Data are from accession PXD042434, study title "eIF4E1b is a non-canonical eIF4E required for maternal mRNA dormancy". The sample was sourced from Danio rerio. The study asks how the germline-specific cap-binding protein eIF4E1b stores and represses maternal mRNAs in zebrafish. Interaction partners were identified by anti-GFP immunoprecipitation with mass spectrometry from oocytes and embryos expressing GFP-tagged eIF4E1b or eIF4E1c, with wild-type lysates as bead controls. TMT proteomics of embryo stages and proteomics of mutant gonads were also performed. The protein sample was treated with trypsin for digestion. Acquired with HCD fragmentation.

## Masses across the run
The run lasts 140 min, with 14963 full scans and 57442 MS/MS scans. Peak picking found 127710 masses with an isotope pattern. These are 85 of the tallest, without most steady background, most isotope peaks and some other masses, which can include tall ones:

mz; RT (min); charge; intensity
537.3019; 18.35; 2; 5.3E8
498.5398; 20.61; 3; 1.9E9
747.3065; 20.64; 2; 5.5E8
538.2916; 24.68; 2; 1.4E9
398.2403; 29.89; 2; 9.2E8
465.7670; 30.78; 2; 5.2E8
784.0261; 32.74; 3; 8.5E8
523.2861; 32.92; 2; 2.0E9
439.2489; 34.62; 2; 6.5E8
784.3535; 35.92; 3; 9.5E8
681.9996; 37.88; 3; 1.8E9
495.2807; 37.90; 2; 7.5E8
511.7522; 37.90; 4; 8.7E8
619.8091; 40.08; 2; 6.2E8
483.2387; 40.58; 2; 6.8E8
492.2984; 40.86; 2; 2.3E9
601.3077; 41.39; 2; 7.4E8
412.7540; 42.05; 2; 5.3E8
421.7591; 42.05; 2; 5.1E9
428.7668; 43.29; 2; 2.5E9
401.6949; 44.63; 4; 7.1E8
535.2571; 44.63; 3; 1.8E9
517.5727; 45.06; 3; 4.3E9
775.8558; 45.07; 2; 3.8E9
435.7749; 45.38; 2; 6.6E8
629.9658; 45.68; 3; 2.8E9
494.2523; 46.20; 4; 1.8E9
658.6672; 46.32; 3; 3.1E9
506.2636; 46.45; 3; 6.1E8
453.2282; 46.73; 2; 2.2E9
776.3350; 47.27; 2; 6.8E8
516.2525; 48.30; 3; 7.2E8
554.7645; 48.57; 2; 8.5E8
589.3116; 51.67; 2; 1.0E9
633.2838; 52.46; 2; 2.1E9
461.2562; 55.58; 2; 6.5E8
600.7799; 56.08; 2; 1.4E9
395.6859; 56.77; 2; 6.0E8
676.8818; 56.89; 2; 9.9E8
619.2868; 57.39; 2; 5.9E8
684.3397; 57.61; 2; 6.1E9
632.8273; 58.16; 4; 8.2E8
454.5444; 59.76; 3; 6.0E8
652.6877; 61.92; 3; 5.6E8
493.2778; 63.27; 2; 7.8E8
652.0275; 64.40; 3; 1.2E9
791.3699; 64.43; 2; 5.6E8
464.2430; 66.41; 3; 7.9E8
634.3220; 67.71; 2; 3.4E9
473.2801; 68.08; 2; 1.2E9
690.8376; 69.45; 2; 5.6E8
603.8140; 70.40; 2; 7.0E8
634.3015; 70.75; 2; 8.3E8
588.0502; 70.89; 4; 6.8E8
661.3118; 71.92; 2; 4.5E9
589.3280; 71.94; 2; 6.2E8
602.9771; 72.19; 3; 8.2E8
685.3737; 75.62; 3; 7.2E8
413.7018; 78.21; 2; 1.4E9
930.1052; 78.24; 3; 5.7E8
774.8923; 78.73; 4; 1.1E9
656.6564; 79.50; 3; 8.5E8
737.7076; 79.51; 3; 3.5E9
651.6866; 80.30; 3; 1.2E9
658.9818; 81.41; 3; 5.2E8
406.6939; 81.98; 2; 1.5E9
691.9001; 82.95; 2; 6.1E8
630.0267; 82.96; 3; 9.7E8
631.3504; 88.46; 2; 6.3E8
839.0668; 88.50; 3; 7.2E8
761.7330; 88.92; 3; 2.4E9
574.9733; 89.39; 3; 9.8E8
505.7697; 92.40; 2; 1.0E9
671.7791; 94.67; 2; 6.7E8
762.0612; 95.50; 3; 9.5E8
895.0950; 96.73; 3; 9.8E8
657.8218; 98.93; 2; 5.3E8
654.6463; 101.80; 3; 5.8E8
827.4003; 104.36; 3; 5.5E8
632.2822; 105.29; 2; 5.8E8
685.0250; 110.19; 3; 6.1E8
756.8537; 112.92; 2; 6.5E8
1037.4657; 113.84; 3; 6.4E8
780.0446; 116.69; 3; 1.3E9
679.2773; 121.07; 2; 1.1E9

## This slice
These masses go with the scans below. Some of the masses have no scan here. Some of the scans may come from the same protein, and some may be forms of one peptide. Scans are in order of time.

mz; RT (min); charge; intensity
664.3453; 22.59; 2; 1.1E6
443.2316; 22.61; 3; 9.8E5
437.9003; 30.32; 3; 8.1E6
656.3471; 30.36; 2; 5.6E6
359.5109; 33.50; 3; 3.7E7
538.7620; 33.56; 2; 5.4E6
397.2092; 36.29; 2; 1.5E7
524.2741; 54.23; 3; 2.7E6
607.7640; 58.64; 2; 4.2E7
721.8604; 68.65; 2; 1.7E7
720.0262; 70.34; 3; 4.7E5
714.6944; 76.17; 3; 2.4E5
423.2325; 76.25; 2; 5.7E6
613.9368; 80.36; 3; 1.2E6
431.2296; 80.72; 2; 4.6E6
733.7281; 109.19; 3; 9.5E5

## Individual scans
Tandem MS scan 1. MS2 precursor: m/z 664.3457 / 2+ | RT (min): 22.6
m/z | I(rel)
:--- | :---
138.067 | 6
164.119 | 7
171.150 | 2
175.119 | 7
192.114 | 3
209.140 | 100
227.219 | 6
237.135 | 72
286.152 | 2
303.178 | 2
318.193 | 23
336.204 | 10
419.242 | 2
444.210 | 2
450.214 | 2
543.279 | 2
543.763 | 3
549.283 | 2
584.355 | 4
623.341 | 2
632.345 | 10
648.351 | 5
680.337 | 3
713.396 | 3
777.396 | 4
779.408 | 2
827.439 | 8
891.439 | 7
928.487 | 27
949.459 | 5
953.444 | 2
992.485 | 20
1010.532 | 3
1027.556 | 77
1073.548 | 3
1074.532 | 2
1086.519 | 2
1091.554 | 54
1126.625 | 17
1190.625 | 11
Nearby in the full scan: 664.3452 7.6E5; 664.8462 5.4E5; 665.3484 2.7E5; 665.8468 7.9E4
Assignments: [(175.119, "y1 +R"), (303.178, "y2 +Q"), (450.214, "y3 +M[Oxidation]"), (549.283, "y4 +V"), (648.351, "y5 +V"), (777.396, "y6 +E"), (891.439, "y7 +N"), (992.485, "y8 +T"), (1091.554, "y9 +V"), (1190.625, "y10 +V"), (237.135, "b2 +HV"), (336.204, "b3 +V"), (680.337, "b6 +TNE"), (779.408, "b7 +V"), (286.152, "y2-NH3"), (584.355, "y5-CH4SO"), (713.396, "y6-CH4SO"), (827.439, "y7-CH4SO"), (928.487, "y8-CH4SO"), (1027.556, "y9-CH4SO"), (1073.548, "y9-H2O"), (1074.532, "y9-NH3"), (1126.625, "y10-CH4SO"), (318.193, "b3-H2O"), (419.242, "b4-H2O"), (209.140, "a2"), (632.345, "p-CH4SO^2"), (444.210, "int. VTNE")]
Proposed peptide: HVVTNEVVM[Oxidation]QR
Estimated probability: 99%
Source protein: Gelsolin (gsna, A0A8M9P366)

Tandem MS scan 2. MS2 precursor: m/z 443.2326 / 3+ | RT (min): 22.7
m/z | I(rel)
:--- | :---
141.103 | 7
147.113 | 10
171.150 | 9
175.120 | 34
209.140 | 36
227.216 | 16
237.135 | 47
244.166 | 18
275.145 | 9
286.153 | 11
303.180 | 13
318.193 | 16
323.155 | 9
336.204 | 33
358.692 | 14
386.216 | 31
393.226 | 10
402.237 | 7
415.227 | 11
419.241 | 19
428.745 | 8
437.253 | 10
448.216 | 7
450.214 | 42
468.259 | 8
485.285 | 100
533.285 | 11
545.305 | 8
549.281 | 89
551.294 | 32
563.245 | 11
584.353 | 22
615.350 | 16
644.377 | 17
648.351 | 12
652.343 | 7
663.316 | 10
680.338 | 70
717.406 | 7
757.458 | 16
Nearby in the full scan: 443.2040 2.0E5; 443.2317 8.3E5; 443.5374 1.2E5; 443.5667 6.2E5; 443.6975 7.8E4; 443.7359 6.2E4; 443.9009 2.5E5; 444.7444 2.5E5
Same neutral mass as scan 1, at another charge and at about the same time. The peaks in common include scan 1's b2, b3, b6, y1, y2, y3, y4 and y5.
Assignments: [(175.120, "y1 +R"), (303.180, "y2 +Q"), (450.214, "y3 +M[Oxidation]"), (549.281, "y4 +V"), (275.145, "y4^2"), (648.351, "y5 +V"), (237.135, "b2 +HV"), (336.204, "b3 +V"), (437.253, "b4 +T"), (551.294, "b5 +N"), (680.338, "b6 +E"), (286.153, "y2-NH3"), (386.216, "y3-CH4SO"), (485.285, "y4-CH4SO"), (584.353, "y5-CH4SO"), (318.193, "b3-H2O"), (419.241, "b4-H2O"), (533.285, "b5-H2O"), (663.316, "b6-NH3"), (209.140, "a2"), (652.343, "a6")]
Proposed peptide: HVVTNEVVM[Oxidation]QR
Estimated probability: 99%
Source protein: Gelsolin (gsna, A0A8M9P366)

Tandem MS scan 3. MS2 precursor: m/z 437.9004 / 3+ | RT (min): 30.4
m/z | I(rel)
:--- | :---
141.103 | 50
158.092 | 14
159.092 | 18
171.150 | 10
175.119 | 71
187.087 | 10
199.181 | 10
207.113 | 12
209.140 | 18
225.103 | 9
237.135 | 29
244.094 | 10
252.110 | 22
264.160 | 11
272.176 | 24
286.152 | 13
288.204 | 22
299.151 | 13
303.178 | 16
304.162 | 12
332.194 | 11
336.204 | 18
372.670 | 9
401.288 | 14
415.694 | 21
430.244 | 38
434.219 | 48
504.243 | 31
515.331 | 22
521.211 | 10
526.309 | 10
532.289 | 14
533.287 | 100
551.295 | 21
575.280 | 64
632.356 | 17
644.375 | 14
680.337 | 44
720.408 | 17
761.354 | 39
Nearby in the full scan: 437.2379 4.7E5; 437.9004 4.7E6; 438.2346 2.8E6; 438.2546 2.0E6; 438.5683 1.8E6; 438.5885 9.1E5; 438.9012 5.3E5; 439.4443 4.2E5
Relative to scan 2, this peptide measures about 16.00 Da lighter. Recurring here: that scan's b2, b3, b5, b6, y1 and y2. Shifted by that mass: scan 2's y3 to 434.219, y4 to 533.287, y5 to 632.356.
Assignments: [(175.119, "y1 +R"), (303.178, "y2 +Q"), (434.219, "y3 +M"), (533.287, "y4 +V"), (632.356, "y5 +V"), (237.135, "b2 +HV"), (336.204, "b3 +V"), (551.295, "b5 +TN"), (680.337, "b6 +E"), (158.092, "y1-NH3"), (286.152, "y2-NH3"), (209.140, "a2"), (244.094, "int. NE")]
Proposed peptide: HVVTNEVVMQR
Estimated probability: 99%
Source protein: Gelsolin (gsna, A0A8M9P366)

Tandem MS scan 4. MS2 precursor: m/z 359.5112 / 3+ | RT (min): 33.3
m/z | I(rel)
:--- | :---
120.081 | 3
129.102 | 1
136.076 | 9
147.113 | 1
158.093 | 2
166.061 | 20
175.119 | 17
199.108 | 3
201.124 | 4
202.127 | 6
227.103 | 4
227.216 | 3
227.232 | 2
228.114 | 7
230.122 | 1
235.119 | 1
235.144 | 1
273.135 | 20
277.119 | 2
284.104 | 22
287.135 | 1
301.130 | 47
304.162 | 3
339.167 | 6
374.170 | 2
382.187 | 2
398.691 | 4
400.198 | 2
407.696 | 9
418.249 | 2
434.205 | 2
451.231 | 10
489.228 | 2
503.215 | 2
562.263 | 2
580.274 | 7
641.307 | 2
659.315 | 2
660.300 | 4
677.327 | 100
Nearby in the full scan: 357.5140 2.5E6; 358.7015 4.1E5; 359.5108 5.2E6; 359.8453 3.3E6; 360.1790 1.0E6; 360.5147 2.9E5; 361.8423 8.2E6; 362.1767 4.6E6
Assignments: [(175.119, "y1 +R"), (304.162, "y2 +E"), (451.231, "y3 +F"), (580.274, "y4 +E"), (677.327, "y5 +P"), (339.167, "y5^2"), (407.696, "y6^2 +H"), (489.228, "y7^2 +Y"), (400.198, "b3 +VYH"), (158.093, "y1-NH3"), (287.135, "y2-NH3"), (434.205, "y3-NH3"), (562.263, "y4-H2O"), (659.315, "y5-H2O"), (660.300, "y5-NH3"), (398.691, "y6-H2O^2"), (382.187, "b3-H2O"), (235.144, "a2"), (199.108, "int. PE-CO"), (227.103, "int. PE"), (235.119, "int. HP"), (273.135, "int. YH-CO"), (277.119, "int. EF"), (301.130, "int. YH"), (374.170, "int. PEF"), (503.215, "int. PEFE"), (120.081, "imm(F)"), (136.076, "imm(Y)")]
Proposed peptide: VYHPEFER
Estimated probability: 99%
Source protein: Gelsolin (gsna, A0A8M9P366)

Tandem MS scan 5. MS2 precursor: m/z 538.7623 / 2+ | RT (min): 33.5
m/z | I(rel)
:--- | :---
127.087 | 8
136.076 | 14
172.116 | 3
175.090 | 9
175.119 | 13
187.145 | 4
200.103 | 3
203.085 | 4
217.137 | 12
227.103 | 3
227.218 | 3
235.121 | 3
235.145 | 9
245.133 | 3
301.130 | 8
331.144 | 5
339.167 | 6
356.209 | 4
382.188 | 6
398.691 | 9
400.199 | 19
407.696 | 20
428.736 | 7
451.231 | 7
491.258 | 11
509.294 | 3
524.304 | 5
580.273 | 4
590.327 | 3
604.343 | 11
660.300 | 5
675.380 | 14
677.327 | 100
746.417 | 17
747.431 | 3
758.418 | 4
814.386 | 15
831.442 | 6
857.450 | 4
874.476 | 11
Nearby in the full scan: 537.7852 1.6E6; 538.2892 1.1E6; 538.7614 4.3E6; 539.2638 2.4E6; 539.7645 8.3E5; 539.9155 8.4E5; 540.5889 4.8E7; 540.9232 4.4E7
The same neutral mass as scan 4, in a different charge state and at about the same time. The peaks in common include scan 4's b3, y1, y3, y4, y5, y5^2 and y6^2.
Assignments: [(175.119, "y1 +R"), (451.231, "y3 +FE"), (580.273, "y4 +E"), (677.327, "y5 +P"), (339.167, "y5^2"), (814.386, "y6 +H"), (407.696, "y6^2"), (400.199, "b3 +VYH"), (660.300, "y5-NH3"), (398.691, "y6-H2O^2"), (382.188, "b3-H2O"), (235.145, "a2"), (227.103, "int. PE"), (235.121, "int. HP"), (301.130, "int. YH"), (136.076, "imm(Y)")]
Proposed peptide: VYHPEFER
Estimated probability: 99%
Source protein: Gelsolin (gsna, A0A8M9P366)

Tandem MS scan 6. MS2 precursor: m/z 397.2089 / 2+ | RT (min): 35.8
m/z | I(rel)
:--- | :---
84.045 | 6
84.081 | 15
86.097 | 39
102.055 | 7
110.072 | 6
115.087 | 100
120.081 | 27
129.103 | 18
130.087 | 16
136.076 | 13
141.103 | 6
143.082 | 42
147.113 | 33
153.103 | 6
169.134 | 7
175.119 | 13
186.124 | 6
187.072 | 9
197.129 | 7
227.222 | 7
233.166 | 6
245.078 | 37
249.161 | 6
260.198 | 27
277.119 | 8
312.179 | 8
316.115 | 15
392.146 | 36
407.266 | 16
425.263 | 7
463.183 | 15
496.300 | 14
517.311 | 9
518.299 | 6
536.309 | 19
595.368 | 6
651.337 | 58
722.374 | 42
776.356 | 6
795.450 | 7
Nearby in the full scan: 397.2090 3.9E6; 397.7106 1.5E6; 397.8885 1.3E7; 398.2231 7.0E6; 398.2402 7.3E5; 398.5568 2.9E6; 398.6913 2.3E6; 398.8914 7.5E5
Assignments: [(147.113, "y1 +K"), (260.198, "y2 +I"), (407.266, "y3 +F"), (536.309, "y4 +E"), (651.337, "y5 +D"), (722.374, "y6 +A"), (143.082, "b2 +AA"), (129.103, "y1-H2O"), (130.087, "y1-NH3"), (518.299, "y4-H2O"), (115.087, "a2"), (187.072, "int. AD"), (245.078, "int. DE"), (277.119, "int. EF"), (316.115, "int. ADE"), (392.146, "int. DEF"), (463.183, "int. ADEF"), (84.045, "imm(E-H2O)"), (84.081, "imm(K-NH3)"), (86.097, "imm(L/I)"), (102.055, "imm(E)"), (120.081, "imm(F)")]
Proposed peptide: AADEFIK
Estimated probability: 99%
Source protein: Gelsolin (gsna, A0A8M9P366)
Looks chimeric with: APVEAEVAIHR, 3+, precursor 397.89. Ions: y1 175.119, y2 312.179, y3 425.263, y4 496.300, y5 595.368, y7 795.450

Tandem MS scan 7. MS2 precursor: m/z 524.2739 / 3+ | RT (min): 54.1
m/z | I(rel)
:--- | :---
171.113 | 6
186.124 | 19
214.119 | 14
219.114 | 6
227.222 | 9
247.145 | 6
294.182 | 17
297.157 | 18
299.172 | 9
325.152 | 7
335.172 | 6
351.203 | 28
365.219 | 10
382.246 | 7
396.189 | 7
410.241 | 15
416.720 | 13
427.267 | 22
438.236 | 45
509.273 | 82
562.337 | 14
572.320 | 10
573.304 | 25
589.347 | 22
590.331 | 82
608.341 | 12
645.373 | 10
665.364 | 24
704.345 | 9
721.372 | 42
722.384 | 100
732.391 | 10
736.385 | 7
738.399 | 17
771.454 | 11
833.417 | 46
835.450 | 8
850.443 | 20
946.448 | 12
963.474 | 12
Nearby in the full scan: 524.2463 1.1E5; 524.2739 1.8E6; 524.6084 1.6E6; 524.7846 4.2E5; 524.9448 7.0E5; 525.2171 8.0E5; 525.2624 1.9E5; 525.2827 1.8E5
Assignments: [(294.182, "y2 +FK"), (351.203, "y3 +G"), (438.236, "y4 +S"), (509.273, "y5 +A"), (608.341, "y6 +V"), (665.364, "y7 +G"), (722.384, "y8 +G"), (850.443, "y9 +Q"), (186.124, "b2 +KG"), (427.267, "b4 +LQ"), (590.331, "b5 +Y"), (721.372, "b6 +M"), (963.474, "b9 +QGG"), (833.417, "y9-NH3"), (416.720, "y9-H2O^2"), (410.241, "b4-NH3"), (572.320, "b5-H2O"), (573.304, "b5-NH3"), (704.345, "b6-NH3"), (946.448, "b9-NH3"), (562.337, "a5"), (171.113, "int. GL"), (214.119, "int. GGV"), (299.172, "int. GLQ")]
Proposed peptide: KGLQYMQGGVASGFK
Estimated probability: 99%
Source protein: Gelsolin (gsna, A0A8M9P366)

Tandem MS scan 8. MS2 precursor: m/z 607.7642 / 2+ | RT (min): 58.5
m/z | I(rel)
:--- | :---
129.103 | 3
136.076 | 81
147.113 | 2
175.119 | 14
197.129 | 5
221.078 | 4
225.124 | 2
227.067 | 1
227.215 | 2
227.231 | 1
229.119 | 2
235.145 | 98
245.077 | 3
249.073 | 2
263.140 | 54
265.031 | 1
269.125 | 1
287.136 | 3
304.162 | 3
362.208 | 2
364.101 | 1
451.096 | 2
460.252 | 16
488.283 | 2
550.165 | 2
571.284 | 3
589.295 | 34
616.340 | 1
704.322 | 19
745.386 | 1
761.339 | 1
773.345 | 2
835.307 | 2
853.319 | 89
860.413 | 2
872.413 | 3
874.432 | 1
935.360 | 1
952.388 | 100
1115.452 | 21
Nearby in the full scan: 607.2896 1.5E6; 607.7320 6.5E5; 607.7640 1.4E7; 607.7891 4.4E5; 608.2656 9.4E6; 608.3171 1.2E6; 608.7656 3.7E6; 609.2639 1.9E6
Assignments: [(175.119, "y1 +R"), (304.162, "y2 +E"), (460.252, "y4 +GV"), (589.295, "y5 +E"), (704.322, "y6 +D"), (853.319, "y7 +C[+45.9877]"), (952.388, "y8 +V"), (1115.452, "y9 +Y"), (263.140, "b2 +VY"), (362.208, "b3 +V"), (287.136, "y2-NH3"), (571.284, "y5-H2O"), (835.307, "y7-H2O"), (935.360, "y8-NH3"), (235.145, "a2"), (221.078, "int. VC[+45.9877]-CO"), (227.067, "int. DE-H2O"), (229.119, "int. VE"), (245.077, "int. DE"), (249.073, "int. VC[+45.9877]"), (265.031, "int. C[+45.9877]D"), (364.101, "int. VC[+45.9877]D"), (451.096, "int. C[+45.9877]DEG"), (136.076, "imm(Y)")]
Proposed peptide: VYVC[+45.9877]DEGVER
Estimated probability: 90%
Source protein: Gelsolin (gsna, A0A8M9P366)

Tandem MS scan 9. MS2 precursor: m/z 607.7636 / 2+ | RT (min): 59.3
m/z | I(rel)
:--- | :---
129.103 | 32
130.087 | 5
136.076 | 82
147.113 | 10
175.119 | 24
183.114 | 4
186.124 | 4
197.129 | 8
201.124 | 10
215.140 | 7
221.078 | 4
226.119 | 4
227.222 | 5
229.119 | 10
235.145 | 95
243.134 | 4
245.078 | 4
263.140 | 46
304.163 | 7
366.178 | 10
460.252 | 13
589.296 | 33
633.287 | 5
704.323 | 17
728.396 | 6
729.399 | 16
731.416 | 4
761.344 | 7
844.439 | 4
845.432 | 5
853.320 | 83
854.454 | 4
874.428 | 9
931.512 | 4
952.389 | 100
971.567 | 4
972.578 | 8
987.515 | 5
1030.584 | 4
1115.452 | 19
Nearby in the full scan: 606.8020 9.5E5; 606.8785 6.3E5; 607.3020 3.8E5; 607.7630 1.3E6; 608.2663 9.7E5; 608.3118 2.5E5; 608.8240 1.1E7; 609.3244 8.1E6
Same precursor as scan 8. The peaks in common include scan 8's y1, y2, y4, y5, y6, y7, y8 and y9.
Assignments: [(175.119, "y1 +R"), (304.163, "y2 +E"), (460.252, "y4 +GV"), (589.296, "y5 +E"), (704.323, "y6 +D"), (853.320, "y7 +C[+45.9877]"), (952.389, "y8 +V"), (1115.452, "y9 +Y"), (263.140, "b2 +VY"), (235.145, "a2"), (201.124, "int. VE-CO"), (229.119, "int. VE"), (245.078, "int. DE"), (136.076, "imm(Y)")]
Proposed peptide: VYVC[+45.9877]DEGVER
Estimated probability: 90%
Source protein: Gelsolin (gsna, A0A8M9P366)

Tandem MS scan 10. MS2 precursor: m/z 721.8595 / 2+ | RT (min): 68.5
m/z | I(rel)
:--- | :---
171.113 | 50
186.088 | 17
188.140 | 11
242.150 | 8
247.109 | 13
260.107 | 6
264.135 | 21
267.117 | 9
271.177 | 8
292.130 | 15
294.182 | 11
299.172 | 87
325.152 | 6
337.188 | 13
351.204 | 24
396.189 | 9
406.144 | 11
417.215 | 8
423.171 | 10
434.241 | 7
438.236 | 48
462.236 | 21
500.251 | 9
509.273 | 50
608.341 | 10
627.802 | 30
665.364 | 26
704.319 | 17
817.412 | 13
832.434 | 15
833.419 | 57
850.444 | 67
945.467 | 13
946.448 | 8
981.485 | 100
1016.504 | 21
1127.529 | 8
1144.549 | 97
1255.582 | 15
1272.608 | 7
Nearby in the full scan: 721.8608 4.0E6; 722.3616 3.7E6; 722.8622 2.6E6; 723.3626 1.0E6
Compared with scan 7, the neutral mass is about 128.10 Da lighter. The peaks in common include that scan's y2, y3, y4, y5, y6, y7 and y9. Shifted by that mass: that scan's b4 to 299.172 (b3 here), b5 to 462.236 (b4 here).
Assignments: [(294.182, "y2 +FK"), (351.204, "y3 +G"), (438.236, "y4 +S"), (509.273, "y5 +A"), (608.341, "y6 +V"), (665.364, "y7 +G"), (850.444, "y9 +QG"), (981.485, "y10 +M"), (1144.549, "y11 +Y"), (1272.608, "y12 +Q"), (171.113, "b2 +GL"), (299.172, "b3 +Q"), (462.236, "b4 +Y"), (832.434, "y9-H2O"), (833.419, "y9-NH3"), (417.215, "y9-NH3^2"), (1127.529, "y11-NH3"), (1255.582, "y12-NH3"), (627.802, "y12-H2O^2"), (271.177, "a3"), (434.241, "a4"), (186.088, "int. QG"), (242.150, "int. LQ"), (260.107, "int. MQ"), (264.135, "int. QY-CO"), (292.130, "int. QY"), (423.171, "int. QYM")]
Proposed peptide: GLQYMQGGVASGFK
Estimated probability: 99%
Source protein: Gelsolin (gsna, A0A8M9P366)

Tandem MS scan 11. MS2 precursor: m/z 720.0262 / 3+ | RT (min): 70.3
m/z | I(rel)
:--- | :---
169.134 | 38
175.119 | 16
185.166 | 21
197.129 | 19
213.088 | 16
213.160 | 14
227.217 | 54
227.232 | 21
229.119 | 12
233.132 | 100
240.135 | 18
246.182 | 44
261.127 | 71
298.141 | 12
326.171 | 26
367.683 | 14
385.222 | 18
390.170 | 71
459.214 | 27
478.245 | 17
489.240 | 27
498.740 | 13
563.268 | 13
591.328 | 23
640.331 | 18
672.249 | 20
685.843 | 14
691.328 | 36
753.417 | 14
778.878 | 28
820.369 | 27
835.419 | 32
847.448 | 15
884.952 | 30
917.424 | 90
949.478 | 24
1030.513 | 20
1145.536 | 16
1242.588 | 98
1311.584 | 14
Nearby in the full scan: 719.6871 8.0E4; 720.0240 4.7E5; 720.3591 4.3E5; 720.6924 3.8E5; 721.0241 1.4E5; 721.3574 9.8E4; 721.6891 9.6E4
Assignments: [(246.182, "y2 +VK"), (563.268, "y5 +SDD"), (691.328, "y7 +GA"), (820.369, "y8 +E"), (917.424, "y9 +P"), (459.214, "y9^2"), (1030.513, "y10 +L"), (1145.536, "y11 +D"), (1242.588, "y12 +P"), (685.843, "y13^2 +K"), (778.878, "y15^2 +GE"), (835.419, "y16^2 +L"), (884.952, "y17^2 +V"), (949.478, "y18^2 +E"), (261.127, "b2 +M[Oxidation]L"), (390.170, "b3 +E"), (489.240, "b4 +V"), (197.129, "b2-CH4SO"), (326.171, "b3-CH4SO"), (233.132, "a2"), (185.166, "int. VL-CO"), (213.088, "int. PD"), (213.160, "int. VL"), (229.119, "int. EV")]
Proposed peptide: M[Oxidation]LEVLGEKPDLPEGASDDVK
Estimated probability: 99%
Source protein: Gelsolin (gsna, A0A8M9P366)

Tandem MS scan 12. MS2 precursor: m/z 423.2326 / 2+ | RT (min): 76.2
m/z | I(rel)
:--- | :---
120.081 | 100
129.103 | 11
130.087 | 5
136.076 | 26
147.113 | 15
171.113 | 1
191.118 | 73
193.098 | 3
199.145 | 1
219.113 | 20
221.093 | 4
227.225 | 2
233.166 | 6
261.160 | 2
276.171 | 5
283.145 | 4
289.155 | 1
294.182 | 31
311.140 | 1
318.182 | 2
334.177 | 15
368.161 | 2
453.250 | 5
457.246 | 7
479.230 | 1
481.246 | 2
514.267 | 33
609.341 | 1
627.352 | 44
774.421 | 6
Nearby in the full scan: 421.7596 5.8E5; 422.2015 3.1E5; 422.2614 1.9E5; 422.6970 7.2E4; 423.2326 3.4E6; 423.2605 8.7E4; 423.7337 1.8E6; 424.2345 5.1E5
Assignments: [(147.113, "y1 +K"), (294.182, "y2 +F"), (457.246, "y3 +Y"), (514.267, "y4 +G"), (627.352, "y5 +L"), (774.421, "y6 +F"), (219.113, "b2 +AF"), (129.103, "y1-H2O"), (130.087, "y1-NH3"), (276.171, "y2-H2O"), (191.118, "a2"), (171.113, "int. LG"), (193.098, "int. GY-CO"), (221.093, "int. GY"), (233.166, "int. FL-CO"), (261.160, "int. FL"), (283.145, "int. YF-CO"), (311.140, "int. YF"), (318.182, "int. FLG"), (334.177, "int. LGY"), (368.161, "int. GYF"), (481.246, "int. FLGY"), (120.081, "imm(F)"), (136.076, "imm(Y)")]
Proposed peptide: AFLGYFK
Estimated probability: 99%
Source protein: a variant or close relative of Gelsolin (gsna, A0A8M9P366)

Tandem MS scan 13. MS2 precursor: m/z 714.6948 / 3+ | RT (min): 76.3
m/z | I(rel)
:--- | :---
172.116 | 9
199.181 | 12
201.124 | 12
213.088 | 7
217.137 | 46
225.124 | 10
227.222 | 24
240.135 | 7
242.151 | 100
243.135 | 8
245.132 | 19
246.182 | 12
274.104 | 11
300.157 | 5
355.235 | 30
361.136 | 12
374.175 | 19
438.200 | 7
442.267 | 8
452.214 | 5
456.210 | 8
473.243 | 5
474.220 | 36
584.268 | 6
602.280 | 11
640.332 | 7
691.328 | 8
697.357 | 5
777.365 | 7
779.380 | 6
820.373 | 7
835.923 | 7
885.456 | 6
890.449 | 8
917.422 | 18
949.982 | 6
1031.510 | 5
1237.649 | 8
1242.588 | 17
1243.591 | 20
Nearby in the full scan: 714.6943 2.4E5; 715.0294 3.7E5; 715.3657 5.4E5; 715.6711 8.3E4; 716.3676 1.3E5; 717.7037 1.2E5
Compared with scan 11, this peptide measures about 15.99 Da lighter. The peaks in common include that scan's y2, y7, y8, y9 and y12. Moved by the same mass: scan 11's b2 to 245.132, b3 to 374.175, b4 to 473.243.
Assignments: [(246.182, "y2 +VK"), (691.328, "y7"), (820.373, "y8 +E"), (917.422, "y9 +P"), (1242.588, "y12 +PDL"), (245.132, "b2 +ML"), (374.175, "b3 +E"), (473.243, "b4 +V"), (217.137, "a2"), (274.104, "int. ASD"), (300.157, "int. LGE"), (1243.591, "y12 isotope")]
Proposed peptide: MLEVLGEKPDLPEGASDDVK
Estimated probability: 90%
Source protein: Gelsolin (gsna, A0A8M9P366)

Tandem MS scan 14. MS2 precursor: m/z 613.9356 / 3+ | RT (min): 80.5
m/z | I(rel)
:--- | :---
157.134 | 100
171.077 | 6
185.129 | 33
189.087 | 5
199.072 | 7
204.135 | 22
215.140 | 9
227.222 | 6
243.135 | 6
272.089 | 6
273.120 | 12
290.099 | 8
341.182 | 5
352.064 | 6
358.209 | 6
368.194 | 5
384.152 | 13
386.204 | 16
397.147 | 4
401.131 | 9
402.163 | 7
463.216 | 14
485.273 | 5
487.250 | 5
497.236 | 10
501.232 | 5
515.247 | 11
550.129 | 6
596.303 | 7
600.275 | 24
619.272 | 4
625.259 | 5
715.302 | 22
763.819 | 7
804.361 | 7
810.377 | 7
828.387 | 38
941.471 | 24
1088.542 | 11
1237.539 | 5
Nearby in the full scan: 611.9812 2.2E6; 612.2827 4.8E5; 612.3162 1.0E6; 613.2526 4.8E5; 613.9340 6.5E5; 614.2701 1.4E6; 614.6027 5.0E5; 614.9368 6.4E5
Assignments: [(204.135, "y2 +GK"), (463.216, "y5 +GSD"), (600.275, "y6 +H"), (715.302, "y7 +D"), (828.387, "y8 +L"), (941.471, "y9 +I"), (1088.542, "y10 +F"), (1237.539, "y11 +C[+45.9877]"), (619.272, "y11^2"), (763.819, "y14^2 +SSD"), (185.129, "b2 +AL"), (810.377, "y8-H2O"), (157.134, "a2"), (215.140, "int. LE-CO"), (243.135, "int. LE"), (272.089, "int. SSD-H2O"), (290.099, "int. SSD"), (352.064, "int. SDC[+45.9877]"), (397.147, "int. DHGS")]
Proposed peptide: ALESSDC[+45.9877]FILDHGSDGK
Estimated probability: 90%
Source protein: Gelsolin (gsna, A0A8M9P366)

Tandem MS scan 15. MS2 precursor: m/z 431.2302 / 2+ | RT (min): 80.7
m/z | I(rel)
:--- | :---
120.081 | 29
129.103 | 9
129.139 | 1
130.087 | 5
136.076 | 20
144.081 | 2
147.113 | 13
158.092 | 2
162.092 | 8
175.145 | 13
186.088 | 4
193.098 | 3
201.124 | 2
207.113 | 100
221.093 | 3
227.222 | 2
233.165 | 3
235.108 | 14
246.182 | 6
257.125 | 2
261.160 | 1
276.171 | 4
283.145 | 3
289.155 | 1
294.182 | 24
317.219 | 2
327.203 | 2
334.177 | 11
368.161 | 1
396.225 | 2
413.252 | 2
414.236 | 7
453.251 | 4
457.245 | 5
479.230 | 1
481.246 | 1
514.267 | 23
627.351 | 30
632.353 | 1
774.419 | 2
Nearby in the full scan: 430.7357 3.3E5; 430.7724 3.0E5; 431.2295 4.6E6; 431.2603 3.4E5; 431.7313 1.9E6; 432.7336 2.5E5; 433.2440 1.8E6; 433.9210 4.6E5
Assignments: [(147.113, "y1 +K"), (294.182, "y2 +F"), (457.245, "y3 +Y"), (514.267, "y4 +G"), (627.351, "y5 +L"), (774.419, "y6 +F"), (235.108, "b2 +SF"), (129.103, "y1-H2O"), (130.087, "y1-NH3"), (276.171, "y2-H2O"), (207.113, "a2"), (193.098, "int. GY-CO"), (221.093, "int. GY"), (233.165, "int. FL-CO"), (261.160, "int. FL"), (334.177, "int. LGY"), (368.161, "int. GYF"), (481.246, "int. FLGY"), (120.081, "imm(F)"), (136.076, "imm(Y)")]
Proposed peptide: SFLGYFK
Estimated probability: 99%
Source protein: Gelsolin (gsna, A0A8M9P366)

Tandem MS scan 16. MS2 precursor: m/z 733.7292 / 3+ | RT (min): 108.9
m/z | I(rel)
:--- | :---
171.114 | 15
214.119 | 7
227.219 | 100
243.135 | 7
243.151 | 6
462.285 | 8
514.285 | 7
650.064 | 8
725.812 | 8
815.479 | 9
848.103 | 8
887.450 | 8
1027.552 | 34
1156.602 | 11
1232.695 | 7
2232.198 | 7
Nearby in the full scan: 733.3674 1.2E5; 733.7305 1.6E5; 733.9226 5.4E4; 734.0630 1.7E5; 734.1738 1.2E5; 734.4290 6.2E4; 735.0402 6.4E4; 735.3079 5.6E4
Assignments: [(815.479, "y7"), (1027.552, "y9 +PD"), (514.285, "y9^2"), (1156.602, "y10 +E"), (887.450, "y15^2"), (171.114, "b2 +VA"), (214.119, "int. AAA")]
Proposed peptide: VAAALVEEFLEPDKNDLLGR
Estimated probability: 90%
Source protein: Glucose 1,6-bisphosphate synthase isoform X1 (pgm2l1, A0AC58HAS4)

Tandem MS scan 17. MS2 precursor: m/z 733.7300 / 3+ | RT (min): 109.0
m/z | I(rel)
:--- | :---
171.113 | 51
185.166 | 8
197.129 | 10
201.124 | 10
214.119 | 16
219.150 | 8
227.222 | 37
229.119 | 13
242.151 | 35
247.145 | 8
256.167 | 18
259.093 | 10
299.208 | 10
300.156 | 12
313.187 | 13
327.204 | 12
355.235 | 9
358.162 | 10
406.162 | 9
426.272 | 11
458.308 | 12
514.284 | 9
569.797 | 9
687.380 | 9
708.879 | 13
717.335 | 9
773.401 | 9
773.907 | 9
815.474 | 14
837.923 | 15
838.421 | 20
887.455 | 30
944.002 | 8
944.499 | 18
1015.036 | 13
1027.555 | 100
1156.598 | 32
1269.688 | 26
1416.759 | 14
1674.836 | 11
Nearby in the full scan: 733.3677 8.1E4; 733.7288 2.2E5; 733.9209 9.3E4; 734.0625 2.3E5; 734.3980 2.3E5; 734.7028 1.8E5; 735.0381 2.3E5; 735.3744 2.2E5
The same precursor as scan 16 and at about the same time. Shared peaks include that scan's b2, y7, y9, y9^2, y10 and y15^2.
Assignments: [(458.308, "y4"), (687.380, "y6 +ND"), (815.474, "y7 +K"), (1027.555, "y9 +PD"), (514.284, "y9^2"), (1156.598, "y10 +E"), (1416.759, "y12 +FL"), (708.879, "y12^2"), (773.401, "y13^2 +E"), (1674.836, "y14 +E"), (837.923, "y14^2"), (887.455, "y15^2 +V"), (944.002, "y16^2 +L"), (1015.036, "y18^2 +AA"), (171.113, "b2 +VA"), (242.151, "b3 +A"), (313.187, "b4 +A"), (426.272, "b5 +L"), (569.797, "y10-H2O^2"), (201.124, "int. VE-CO"), (214.119, "int. AAA"), (229.119, "int. VE"), (256.167, "int. AAL"), (259.093, "int. EE"), (327.204, "int. AAAL"), (355.235, "int. AALV"), (358.162, "int. VEE"), (406.162, "int. EEF"), (773.907, "y13^2 isotope"), (838.421, "y14^2 isotope"), (944.499, "y16^2 isotope")]
Proposed peptide: VAAALVEEFLEPDKNDLLGR
Estimated probability: 99%
Source protein: Glucose 1,6-bisphosphate synthase isoform X1 (pgm2l1, A0AC58HAS4)

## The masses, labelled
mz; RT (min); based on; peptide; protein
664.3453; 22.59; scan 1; HVVTNEVVM[Oxidation]QR; gsna
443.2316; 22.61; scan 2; HVVTNEVVM[Oxidation]QR; gsna
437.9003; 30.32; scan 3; HVVTNEVVMQR; gsna
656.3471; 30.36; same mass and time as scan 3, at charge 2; HVVTNEVVMQR; gsna
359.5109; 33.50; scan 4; VYHPEFER; gsna
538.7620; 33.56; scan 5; VYHPEFER; gsna
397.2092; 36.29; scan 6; AADEFIK; gsna
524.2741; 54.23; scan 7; KGLQYMQGGVASGFK; gsna
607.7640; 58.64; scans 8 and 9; VYVC[+45.9877]DEGVER; gsna
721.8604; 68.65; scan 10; GLQYMQGGVASGFK; gsna
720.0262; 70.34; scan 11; M[Oxidation]LEVLGEKPDLPEGASDDVK; gsna
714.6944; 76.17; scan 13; MLEVLGEKPDLPEGASDDVK; gsna
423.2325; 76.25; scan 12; AFLGYFK; a variant or close relative of gsna
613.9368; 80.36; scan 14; ALESSDC[+45.9877]FILDHGSDGK; gsna
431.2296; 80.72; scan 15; SFLGYFK; gsna
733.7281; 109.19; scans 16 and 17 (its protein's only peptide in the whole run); VAAALVEEFLEPDKNDLLGR; pgm2l1 (rests on one peptide)

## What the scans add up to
- Scans 1, 2, 3, 4, 5, 6, 7, 8, 9, 10, 11, 12, 13, 14 and 15: 10 peptides of Gelsolin (gsna, A0A8M9P366) or of its close relatives.